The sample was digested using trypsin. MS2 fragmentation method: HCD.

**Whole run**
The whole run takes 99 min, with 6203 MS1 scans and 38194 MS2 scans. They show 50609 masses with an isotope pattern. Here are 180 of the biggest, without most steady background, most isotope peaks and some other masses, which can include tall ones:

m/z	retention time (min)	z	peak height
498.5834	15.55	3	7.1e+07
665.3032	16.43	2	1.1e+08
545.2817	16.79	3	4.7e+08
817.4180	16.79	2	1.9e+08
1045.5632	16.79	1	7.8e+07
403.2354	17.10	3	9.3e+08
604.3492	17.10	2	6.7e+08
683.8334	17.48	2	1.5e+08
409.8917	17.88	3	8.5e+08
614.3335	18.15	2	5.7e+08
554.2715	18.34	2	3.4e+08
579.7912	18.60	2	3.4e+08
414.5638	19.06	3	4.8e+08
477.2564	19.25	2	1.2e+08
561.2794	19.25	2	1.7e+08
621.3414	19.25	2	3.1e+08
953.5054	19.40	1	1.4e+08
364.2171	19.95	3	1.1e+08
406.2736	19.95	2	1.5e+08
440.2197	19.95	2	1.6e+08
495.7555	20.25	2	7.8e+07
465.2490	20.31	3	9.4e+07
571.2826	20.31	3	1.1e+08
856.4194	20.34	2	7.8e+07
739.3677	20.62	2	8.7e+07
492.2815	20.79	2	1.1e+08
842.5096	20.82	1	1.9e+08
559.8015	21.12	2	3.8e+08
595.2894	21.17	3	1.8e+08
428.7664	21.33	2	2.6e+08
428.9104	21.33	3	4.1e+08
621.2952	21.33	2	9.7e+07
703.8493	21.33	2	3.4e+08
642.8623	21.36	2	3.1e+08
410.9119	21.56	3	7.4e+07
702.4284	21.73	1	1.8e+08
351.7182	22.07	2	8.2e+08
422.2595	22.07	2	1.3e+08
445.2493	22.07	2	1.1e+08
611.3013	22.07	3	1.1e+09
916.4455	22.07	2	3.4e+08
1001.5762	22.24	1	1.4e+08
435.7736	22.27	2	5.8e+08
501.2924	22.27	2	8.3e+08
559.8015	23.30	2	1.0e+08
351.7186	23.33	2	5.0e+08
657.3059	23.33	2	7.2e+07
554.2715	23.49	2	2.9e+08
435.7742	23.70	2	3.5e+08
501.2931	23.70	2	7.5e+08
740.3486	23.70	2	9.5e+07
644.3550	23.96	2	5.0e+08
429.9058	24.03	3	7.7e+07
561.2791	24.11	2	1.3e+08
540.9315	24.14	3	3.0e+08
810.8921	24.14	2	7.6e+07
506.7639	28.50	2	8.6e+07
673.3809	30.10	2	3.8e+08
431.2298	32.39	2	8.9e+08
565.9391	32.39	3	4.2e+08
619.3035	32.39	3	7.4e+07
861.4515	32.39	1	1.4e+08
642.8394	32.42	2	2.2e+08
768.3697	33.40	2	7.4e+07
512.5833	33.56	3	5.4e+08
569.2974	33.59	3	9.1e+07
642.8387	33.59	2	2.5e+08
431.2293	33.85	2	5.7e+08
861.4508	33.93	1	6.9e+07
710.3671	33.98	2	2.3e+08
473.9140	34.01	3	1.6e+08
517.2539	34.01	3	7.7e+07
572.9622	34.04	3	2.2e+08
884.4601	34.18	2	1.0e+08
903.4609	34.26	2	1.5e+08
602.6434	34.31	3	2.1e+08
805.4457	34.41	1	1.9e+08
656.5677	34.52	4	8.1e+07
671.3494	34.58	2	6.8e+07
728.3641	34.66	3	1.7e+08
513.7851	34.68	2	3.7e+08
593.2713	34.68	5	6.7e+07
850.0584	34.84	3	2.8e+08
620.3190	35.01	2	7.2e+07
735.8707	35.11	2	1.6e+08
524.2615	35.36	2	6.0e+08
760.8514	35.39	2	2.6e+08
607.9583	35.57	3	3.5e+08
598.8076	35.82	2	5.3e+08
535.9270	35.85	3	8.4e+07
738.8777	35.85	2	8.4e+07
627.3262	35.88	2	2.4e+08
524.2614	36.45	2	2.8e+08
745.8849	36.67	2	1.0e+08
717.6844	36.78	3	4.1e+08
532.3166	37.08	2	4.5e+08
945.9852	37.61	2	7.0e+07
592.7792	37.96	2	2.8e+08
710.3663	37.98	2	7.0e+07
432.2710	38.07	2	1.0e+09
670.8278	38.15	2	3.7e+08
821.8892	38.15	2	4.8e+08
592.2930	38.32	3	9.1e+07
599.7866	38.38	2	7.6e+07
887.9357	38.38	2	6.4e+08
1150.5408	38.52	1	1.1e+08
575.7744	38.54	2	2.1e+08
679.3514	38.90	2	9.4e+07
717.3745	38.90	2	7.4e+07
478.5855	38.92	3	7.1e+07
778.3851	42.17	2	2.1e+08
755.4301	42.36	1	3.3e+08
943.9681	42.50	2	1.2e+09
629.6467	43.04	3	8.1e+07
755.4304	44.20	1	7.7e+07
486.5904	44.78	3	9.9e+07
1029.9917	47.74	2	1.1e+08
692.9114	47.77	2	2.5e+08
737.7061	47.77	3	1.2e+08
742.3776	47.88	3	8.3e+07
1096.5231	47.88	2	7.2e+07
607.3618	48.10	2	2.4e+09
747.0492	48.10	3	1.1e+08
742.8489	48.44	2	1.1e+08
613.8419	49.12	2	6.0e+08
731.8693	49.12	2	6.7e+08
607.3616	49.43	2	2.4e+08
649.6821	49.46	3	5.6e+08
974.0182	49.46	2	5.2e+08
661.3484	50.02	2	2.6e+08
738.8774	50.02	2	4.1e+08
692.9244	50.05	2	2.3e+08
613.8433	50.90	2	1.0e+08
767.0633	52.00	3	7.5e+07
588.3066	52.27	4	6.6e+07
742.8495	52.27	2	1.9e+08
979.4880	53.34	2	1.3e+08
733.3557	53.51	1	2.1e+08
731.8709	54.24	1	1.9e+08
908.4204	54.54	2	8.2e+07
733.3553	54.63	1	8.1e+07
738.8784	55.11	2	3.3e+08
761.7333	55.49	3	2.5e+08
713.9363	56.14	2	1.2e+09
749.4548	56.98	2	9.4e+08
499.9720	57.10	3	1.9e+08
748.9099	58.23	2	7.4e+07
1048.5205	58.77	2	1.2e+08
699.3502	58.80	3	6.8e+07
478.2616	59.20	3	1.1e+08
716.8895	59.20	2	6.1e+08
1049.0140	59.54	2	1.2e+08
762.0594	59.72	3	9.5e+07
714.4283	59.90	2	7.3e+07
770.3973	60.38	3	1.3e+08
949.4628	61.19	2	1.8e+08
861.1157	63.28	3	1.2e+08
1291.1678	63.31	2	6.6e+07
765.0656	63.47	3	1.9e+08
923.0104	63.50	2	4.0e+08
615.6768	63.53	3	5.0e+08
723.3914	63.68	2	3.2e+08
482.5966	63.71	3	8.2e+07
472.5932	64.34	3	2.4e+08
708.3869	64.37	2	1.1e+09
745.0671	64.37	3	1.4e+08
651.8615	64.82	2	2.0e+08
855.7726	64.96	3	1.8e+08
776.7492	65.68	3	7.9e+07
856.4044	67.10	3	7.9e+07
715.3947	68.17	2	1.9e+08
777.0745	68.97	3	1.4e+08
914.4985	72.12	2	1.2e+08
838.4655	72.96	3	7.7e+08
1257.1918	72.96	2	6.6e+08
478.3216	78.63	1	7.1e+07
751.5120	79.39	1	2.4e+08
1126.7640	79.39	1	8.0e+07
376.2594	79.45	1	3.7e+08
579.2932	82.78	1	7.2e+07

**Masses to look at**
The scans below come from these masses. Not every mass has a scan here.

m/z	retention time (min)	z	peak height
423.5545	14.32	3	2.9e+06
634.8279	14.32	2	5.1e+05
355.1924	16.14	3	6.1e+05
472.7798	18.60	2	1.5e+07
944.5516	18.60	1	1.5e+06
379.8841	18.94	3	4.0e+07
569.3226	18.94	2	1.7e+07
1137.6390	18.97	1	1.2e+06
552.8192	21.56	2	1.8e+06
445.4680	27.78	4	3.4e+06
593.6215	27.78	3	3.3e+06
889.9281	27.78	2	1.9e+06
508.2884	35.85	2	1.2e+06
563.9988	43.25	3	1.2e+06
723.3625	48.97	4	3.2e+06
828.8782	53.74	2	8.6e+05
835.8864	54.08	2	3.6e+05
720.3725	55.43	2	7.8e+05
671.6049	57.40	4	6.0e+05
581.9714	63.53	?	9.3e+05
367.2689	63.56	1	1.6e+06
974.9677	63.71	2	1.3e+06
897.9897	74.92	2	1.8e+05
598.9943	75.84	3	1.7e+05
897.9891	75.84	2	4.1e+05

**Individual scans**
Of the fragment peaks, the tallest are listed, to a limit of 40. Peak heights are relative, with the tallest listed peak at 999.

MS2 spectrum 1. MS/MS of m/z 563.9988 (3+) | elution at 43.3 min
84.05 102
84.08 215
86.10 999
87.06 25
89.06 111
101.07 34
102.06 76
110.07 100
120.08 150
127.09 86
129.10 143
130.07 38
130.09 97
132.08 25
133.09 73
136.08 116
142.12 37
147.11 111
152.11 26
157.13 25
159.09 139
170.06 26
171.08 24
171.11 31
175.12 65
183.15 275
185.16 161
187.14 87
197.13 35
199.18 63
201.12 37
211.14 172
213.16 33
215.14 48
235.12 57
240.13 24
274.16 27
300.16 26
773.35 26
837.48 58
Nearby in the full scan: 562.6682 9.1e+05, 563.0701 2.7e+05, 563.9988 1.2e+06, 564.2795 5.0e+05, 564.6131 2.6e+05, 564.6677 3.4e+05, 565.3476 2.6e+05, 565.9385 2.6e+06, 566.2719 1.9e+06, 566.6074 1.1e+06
Hits:
* VIPLISTEPHETLLK (90%)
Marked peaks:
Imm-E-H2O: 84.05
Imm-K-NH3: 84.08
Imm-L/I: 86.10
Imm-E: 102.06
Imm-H: 110.07
y1-H2O: 129.10
y1-NH3: 130.09
y1: 147.11
int. IP-CO: 183.15
a2: 185.16
y3 2+: 187.14
int. TL-H2O: 197.13
int. IS: 201.12
int. IP: 211.14
b2: 213.16
int. TL: 215.14
int. PH: 235.12
y7: 837.48

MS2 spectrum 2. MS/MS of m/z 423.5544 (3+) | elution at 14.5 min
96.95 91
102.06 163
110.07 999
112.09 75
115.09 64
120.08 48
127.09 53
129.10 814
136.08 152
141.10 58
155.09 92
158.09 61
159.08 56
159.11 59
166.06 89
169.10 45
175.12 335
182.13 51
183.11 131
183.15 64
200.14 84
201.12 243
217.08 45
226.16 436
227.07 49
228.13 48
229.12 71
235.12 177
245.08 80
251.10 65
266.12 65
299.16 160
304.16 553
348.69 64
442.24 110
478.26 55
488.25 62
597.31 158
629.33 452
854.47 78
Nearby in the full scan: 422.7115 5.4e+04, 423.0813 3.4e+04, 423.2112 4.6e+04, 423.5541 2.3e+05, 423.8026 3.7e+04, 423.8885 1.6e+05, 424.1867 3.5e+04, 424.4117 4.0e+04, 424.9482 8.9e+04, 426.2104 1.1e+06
Hits:
* VEDAPKPIDER (99%)
Marked peaks:
Imm-E: 102.06
Imm-R-NH3: 112.09
y1-NH3: 158.09
y1: 175.12
a2: 201.12
b2: 229.12
y2: 304.16
y5: 629.33
y7: 854.47

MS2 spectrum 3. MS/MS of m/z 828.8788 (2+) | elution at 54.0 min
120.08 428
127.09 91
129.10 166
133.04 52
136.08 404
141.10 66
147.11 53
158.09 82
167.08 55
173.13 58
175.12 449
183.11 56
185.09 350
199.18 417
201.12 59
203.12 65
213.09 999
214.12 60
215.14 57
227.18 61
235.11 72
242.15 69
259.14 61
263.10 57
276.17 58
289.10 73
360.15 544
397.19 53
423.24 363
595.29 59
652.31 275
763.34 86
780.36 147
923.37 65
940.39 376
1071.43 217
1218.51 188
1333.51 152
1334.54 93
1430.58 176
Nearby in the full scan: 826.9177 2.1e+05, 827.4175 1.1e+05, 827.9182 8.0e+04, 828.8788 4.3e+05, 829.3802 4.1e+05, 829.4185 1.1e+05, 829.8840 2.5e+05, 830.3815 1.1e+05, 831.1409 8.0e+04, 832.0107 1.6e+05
Hits:
* IIPDFMC[+57.0215]QGGDFTR (99%)
Marked peaks:
Imm-F: 120.08
Imm-C(cam): 133.04
y1-NH3: 158.09
y1: 175.12
int. PD-CO: 185.09
a2: 199.18
int. PD: 213.09
b2: 227.18
int. DF-CO: 235.11
y2-NH3: 259.14
int. DF: 263.10
y2: 276.17
int. C[+57.0215]Q: 289.10
int. PDF: 360.15
y3: 423.24
y5: 595.29
y6: 652.31
y7-NH3: 763.34
y7: 780.36
y8-NH3: 923.37
y8: 940.39
y9: 1071.43
y10: 1218.51
y12: 1430.58

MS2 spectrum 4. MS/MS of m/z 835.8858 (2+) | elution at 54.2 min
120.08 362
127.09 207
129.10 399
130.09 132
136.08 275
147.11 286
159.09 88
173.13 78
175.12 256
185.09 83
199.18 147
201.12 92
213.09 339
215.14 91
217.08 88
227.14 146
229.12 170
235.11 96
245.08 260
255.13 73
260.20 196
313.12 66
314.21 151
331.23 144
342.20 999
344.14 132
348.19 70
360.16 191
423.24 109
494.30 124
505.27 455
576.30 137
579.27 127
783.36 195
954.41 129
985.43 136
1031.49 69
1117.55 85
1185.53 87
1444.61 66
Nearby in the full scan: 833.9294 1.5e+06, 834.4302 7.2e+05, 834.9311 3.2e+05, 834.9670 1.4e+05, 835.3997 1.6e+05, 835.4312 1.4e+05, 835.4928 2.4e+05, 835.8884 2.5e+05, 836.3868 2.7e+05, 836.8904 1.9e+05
Hits:
* IIPDFMC[+71.0371]QGGDFTR (30%)
Marked peaks:
Imm-F: 120.08
y1: 175.12
a2: 199.18
y3: 423.24
y8: 954.41
y12: 1444.61

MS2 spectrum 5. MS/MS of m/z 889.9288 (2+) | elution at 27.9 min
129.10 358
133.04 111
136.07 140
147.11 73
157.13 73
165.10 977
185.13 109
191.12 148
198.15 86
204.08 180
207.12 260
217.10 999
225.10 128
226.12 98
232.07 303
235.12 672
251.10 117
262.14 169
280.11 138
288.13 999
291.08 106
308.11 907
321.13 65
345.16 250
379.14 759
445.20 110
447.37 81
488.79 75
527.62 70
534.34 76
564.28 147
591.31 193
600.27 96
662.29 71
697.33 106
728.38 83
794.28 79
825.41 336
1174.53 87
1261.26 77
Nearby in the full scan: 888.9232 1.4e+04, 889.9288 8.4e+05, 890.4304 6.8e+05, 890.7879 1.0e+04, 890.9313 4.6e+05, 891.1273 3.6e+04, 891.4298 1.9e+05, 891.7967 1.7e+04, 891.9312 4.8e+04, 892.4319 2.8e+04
Hits:
* FC[+57.0215]ALIDYAPHSNKDK (99%)
Marked peaks:
y1-H2O: 129.10
Imm-C(cam): 133.04
Imm-Y: 136.07
y1: 147.11
y2: 262.14
a2: 280.11
b2: 308.11
int. C[+57.0215]AL: 345.16
b3: 379.14
int. SNKD: 445.20
int. PHSNK: 564.28
y5: 591.31
y6: 728.38
y7: 825.41
y10: 1174.53

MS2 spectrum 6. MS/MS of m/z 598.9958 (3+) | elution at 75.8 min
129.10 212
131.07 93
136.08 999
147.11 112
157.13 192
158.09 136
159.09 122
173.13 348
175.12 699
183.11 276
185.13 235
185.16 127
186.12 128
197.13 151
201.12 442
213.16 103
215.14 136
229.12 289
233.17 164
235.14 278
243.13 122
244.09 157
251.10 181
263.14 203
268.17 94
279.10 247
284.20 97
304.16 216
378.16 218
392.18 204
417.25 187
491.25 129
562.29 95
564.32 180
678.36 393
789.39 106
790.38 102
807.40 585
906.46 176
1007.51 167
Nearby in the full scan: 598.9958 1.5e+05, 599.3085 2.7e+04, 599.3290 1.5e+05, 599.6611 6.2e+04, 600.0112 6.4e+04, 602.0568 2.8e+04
Hits:
* LDYVLALTVENFLER (99%)
Marked peaks:
Imm-Y: 136.08
int. LA-CO: 157.13
y1-NH3: 158.09
y1: 175.12
int. LA: 185.13
int. VL-CO: 185.16
int. LT-H2O: 197.13
a2: 201.12
int. VL: 213.16
int. LT: 215.14
b2: 229.12
int. YV-CO: 235.14
int. LE: 243.13
int. EN: 244.09
int. DY-CO: 251.10
int. YV: 263.14
int. DY: 279.10
int. VLA: 284.20
y2: 304.16
int. DYV: 378.16
b3: 392.18
y3: 417.25
b4: 491.25
y4: 564.32
y5: 678.36
y6-H2O: 789.39
y6-NH3: 790.38
y6: 807.40
y7: 906.46
y8: 1007.51

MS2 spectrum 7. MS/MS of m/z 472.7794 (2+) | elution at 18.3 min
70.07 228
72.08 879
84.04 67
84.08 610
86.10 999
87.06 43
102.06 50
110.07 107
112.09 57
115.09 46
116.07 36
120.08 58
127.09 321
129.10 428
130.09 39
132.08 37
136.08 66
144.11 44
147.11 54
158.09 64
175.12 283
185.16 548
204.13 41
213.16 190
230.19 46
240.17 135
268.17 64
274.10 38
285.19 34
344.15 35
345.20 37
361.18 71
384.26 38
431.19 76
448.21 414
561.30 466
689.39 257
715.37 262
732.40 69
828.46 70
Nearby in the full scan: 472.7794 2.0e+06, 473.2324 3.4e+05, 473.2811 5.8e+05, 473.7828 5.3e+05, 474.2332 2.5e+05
Hits:
* VLK[+43.0058]ISGER (90%)
Marked peaks:
Imm-V: 72.08
Imm-E-H2O: 84.04
Imm-L/I: 86.10
Imm-E: 102.06
Imm-R-NH3: 112.09
y1-NH3: 158.09
y1: 175.12
a2: 185.16
b2: 213.16
b4-H2O 2+: 240.17
int. SGE: 274.10
int. LK[+43.0058]: 285.19
y3-NH3: 344.15
y3: 361.18
b3: 384.26
y4-NH3: 431.19
y4: 448.21
y5: 561.30
y6-NH3: 715.37
y6: 732.40
y7-NH3: 828.46

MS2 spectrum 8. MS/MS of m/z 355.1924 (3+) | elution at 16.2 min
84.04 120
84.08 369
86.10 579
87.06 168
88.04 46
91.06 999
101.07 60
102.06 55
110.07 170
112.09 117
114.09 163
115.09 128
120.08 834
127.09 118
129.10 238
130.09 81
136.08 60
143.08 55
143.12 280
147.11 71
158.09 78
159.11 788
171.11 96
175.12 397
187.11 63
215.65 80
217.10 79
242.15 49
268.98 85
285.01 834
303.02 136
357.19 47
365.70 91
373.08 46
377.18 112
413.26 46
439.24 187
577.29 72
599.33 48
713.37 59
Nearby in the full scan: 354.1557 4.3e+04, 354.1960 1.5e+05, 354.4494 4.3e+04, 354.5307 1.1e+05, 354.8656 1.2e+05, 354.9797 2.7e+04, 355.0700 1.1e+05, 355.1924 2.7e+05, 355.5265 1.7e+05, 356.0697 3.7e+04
Hits:
* SVFNGEVRR (99%)
Marked peaks:
Imm-E-H2O: 84.04
Imm-N: 87.06
Imm-E: 102.06
Imm-R-NH3: 112.09
Imm-F: 120.08
y1-NH3: 158.09
a2: 159.11
y1: 175.12
b2: 187.11
y3 2+: 215.65
y6-NH3 2+: 357.19
y6 2+: 365.70
y3-NH3: 413.26
y7 2+: 439.24
y5-NH3: 599.33
y6-NH3: 713.37

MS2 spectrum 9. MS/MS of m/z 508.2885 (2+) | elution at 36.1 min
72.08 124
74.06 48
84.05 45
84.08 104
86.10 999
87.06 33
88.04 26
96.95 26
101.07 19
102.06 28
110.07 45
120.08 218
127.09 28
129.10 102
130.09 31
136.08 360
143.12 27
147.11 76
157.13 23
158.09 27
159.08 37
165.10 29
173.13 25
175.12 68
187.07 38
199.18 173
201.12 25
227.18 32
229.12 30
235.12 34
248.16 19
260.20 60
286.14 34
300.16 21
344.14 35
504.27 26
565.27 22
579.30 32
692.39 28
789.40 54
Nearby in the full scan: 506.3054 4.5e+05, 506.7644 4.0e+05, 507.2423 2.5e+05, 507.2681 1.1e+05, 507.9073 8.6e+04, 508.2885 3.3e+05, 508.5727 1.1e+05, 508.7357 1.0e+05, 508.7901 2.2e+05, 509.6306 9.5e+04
Hits:
* LLDAVEDLK (95%)
Marked peaks:
Imm-V: 72.08
Imm-E-H2O: 84.05
Imm-K-NH3: 84.08
Imm-L/I: 86.10
Imm-D: 88.04
Imm-E: 102.06
y1-H2O: 129.10
y1-NH3: 130.09
y1: 147.11
int. DA-CO: 159.08
int. DA: 187.07
a2: 199.18
int. LD-CO: 201.12
b2: 227.18
int. LD: 229.12
y2: 260.20
int. DAV: 286.14
int. LDA: 300.16
int. VED: 344.14
y4: 504.27
y7: 789.40

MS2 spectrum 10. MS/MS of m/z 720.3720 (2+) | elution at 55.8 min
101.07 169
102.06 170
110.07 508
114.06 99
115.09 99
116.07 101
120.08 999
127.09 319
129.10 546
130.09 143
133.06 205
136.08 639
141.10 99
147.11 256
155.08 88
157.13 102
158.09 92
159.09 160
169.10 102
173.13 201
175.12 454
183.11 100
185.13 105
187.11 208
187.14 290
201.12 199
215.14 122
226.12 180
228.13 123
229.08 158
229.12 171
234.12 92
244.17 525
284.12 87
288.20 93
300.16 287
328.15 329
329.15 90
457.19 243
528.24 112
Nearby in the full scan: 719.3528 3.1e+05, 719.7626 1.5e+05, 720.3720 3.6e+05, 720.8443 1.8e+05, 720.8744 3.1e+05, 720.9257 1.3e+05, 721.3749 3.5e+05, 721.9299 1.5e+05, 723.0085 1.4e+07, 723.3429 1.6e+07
Hits:
* [+42.0106]-ADVEVDAAAAAGIPK (90%)
Marked peaks:
Imm-E: 102.06
b1: 114.06
y1-H2O: 129.10
y1-NH3: 130.09
y1: 147.11
b2: 229.08
y2: 244.17
a3: 300.16
b3: 328.15
b4: 457.19

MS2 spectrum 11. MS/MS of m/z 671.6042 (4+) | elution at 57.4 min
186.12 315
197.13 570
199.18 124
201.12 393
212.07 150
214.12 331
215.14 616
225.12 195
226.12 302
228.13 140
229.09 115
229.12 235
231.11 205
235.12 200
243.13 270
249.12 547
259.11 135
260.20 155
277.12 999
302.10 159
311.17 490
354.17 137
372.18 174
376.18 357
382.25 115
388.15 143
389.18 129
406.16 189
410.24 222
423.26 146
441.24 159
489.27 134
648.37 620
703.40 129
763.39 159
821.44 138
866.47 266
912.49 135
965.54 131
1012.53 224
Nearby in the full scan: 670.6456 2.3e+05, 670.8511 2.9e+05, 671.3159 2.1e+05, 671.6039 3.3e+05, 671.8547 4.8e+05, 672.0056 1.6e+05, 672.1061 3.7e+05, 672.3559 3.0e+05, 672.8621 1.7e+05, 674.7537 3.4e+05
Hits:
* EIEFEVVPVNVLTGEHKDPQYLK (90%)
Marked peaks:
a2: 215.14
b2-H2O: 225.12
b2: 243.13
y2: 260.20
int. PVN: 311.17
b3-H2O: 354.17
b3: 372.18
int. FEV: 376.18
int. EFE-H2O: 388.15
int. PQY: 389.18
int. EFE: 406.16
int. VPVN: 410.24
y3: 423.26
y5: 648.37
y6: 763.39
y14 2+: 821.44

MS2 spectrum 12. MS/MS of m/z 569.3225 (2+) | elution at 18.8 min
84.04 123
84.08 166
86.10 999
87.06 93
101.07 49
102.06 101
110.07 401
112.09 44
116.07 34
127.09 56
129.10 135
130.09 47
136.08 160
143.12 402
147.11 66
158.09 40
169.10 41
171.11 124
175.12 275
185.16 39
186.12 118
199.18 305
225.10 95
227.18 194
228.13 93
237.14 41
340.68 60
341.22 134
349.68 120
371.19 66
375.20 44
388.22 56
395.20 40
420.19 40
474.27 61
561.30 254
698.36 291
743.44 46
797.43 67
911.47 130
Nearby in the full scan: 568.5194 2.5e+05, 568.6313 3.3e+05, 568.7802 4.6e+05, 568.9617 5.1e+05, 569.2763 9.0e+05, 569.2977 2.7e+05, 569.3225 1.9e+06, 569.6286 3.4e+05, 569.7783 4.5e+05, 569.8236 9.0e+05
Hits:
* LLNVHSVAER (99%)
Marked peaks:
Imm-E-H2O: 84.04
Imm-L/I: 86.10
Imm-N: 87.06
Imm-E: 102.06
Imm-H: 110.07
Imm-R-NH3: 112.09
int. VA-CO: 143.12
y1-NH3: 158.09
int. VA: 171.11
y1: 175.12
a2: 199.18
int. HS: 225.10
b2: 227.18
int. LN: 228.13
int. VH: 237.14
y6-H2O 2+: 340.68
b3: 341.22
y6 2+: 349.68
y3: 375.20
int. HSVA: 395.20
y4: 474.27
y5: 561.30
y6: 698.36
y7: 797.43
y8: 911.47

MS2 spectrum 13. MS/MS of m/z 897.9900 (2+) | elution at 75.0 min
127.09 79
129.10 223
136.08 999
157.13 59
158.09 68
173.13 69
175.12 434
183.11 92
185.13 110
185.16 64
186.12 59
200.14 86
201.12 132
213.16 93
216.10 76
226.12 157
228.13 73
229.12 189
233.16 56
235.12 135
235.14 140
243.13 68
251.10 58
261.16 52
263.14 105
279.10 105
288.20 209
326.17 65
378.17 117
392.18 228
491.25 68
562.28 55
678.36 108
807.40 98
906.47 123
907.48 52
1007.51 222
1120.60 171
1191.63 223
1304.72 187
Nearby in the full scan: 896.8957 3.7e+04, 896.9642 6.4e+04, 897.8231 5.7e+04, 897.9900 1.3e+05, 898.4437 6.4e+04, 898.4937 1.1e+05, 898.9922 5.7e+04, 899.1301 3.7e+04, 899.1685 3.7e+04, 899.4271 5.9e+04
The same neutral mass as scan 6, in a different charge state. The peaks in common include that scan's b2, b3, b4, y1, y5, y6, y7 and y8.
Hits:
* LDYVLALTVENFLER (99%)
Marked peaks:
Imm-Y: 136.08
int. LA-CO: 157.13
y1-NH3: 158.09
y1: 175.12
int. LA: 185.13
int. VL-CO: 185.16
a2: 201.12
int. VL: 213.16
b2: 229.12
int. FL-CO: 233.16
int. YV-CO: 235.14
int. LE: 243.13
int. DY-CO: 251.10
int. FL: 261.16
int. YV: 263.14
int. DY: 279.10
int. DYV: 378.17
b3: 392.18
b4: 491.25
y5: 678.36
y6: 807.40
y7: 906.47
y8: 1007.51
y9: 1120.60
y10: 1191.63
y11: 1304.72

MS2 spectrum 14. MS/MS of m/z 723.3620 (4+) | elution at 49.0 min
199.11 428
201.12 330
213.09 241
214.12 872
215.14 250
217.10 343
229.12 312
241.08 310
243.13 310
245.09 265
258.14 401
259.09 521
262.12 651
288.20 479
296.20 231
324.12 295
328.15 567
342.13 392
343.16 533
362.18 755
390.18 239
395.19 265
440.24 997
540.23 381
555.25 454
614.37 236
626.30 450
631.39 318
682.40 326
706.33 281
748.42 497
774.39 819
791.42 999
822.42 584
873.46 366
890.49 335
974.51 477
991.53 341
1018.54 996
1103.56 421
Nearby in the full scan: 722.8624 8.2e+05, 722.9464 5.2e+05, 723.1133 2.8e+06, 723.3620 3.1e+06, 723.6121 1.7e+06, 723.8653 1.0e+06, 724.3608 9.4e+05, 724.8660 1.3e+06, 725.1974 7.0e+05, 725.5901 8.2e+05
Hits:
* FNQPIFHC[+57.0215]NNISGLVEPVVPADQHR at M+2 (70%)
* FNQPIFHC[+57.0215]N[+0.9840]NISGLVEPVVPADQHR at M+1 (10%)
* FNQPIFHC[+57.0215]NN[+0.9840]ISGLVEPVVPADQHR at M+1 (10%)
Marked peaks under the best match:
b2-NH3: 245.09
int. ISG: 258.14
b2: 262.12
int. PVV: 296.20
y6 2+: 362.18
b3: 390.18
y3: 440.24
y5: 626.30
y6-NH3: 706.33
y7: 822.42
y9: 1018.54

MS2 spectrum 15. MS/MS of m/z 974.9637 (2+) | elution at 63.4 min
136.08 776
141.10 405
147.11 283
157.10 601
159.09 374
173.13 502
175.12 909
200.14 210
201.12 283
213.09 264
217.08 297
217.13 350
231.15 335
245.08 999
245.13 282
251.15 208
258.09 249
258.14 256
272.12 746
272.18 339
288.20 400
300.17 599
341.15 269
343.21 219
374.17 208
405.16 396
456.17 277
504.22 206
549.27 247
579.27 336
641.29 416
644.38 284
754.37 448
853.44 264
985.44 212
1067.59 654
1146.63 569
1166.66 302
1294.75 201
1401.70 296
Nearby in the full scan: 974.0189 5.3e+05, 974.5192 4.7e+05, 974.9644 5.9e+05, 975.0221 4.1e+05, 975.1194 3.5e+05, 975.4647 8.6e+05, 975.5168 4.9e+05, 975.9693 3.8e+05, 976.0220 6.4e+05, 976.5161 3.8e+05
Hits:
* GVDEFPFC[+57.0215]VHLVSWEK (90%)
Marked peaks:
y1: 147.11
b2: 157.10
Imm-W: 159.09
y2-H2O: 258.14
b3: 272.12
y4: 549.27
y11: 1401.70

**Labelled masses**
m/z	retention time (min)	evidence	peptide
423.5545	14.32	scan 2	VEDAPKPIDER
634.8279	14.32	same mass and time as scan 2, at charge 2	VEDAPKPIDER
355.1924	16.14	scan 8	SVFNGEVRR
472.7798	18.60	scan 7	VLK[+43.0058]ISGER
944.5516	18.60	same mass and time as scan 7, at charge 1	VLK[+43.0058]ISGER
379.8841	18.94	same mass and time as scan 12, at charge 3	LLNVHSVAER
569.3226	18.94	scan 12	LLNVHSVAER
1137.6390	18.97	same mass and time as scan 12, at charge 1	LLNVHSVAER
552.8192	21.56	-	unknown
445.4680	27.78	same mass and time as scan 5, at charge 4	FC[+57.0215]ALIDYAPHSNKDK
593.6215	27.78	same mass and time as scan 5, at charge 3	FC[+57.0215]ALIDYAPHSNKDK
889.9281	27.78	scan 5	FC[+57.0215]ALIDYAPHSNKDK
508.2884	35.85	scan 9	LLDAVEDLK
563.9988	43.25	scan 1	VIPLISTEPHETLLK
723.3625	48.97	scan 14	FNQPIFHC[+57.0215]NNISGLVEPVVPADQHR at M+2 (uncertain)
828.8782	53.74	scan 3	IIPDFMC[+57.0215]QGGDFTR
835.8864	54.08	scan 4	IIPDFMC[+71.0371]QGGDFTR (only a guess)
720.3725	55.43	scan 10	[+42.0106]-ADVEVDAAAAAGIPK
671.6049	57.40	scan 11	EIEFEVVPVNVLTGEHKDPQYLK
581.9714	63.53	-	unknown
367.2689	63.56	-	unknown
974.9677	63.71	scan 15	GVDEFPFC[+57.0215]VHLVSWEK
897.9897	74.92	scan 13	LDYVLALTVENFLER
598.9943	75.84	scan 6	LDYVLALTVENFLER
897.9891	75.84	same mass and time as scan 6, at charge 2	LDYVLALTVENFLER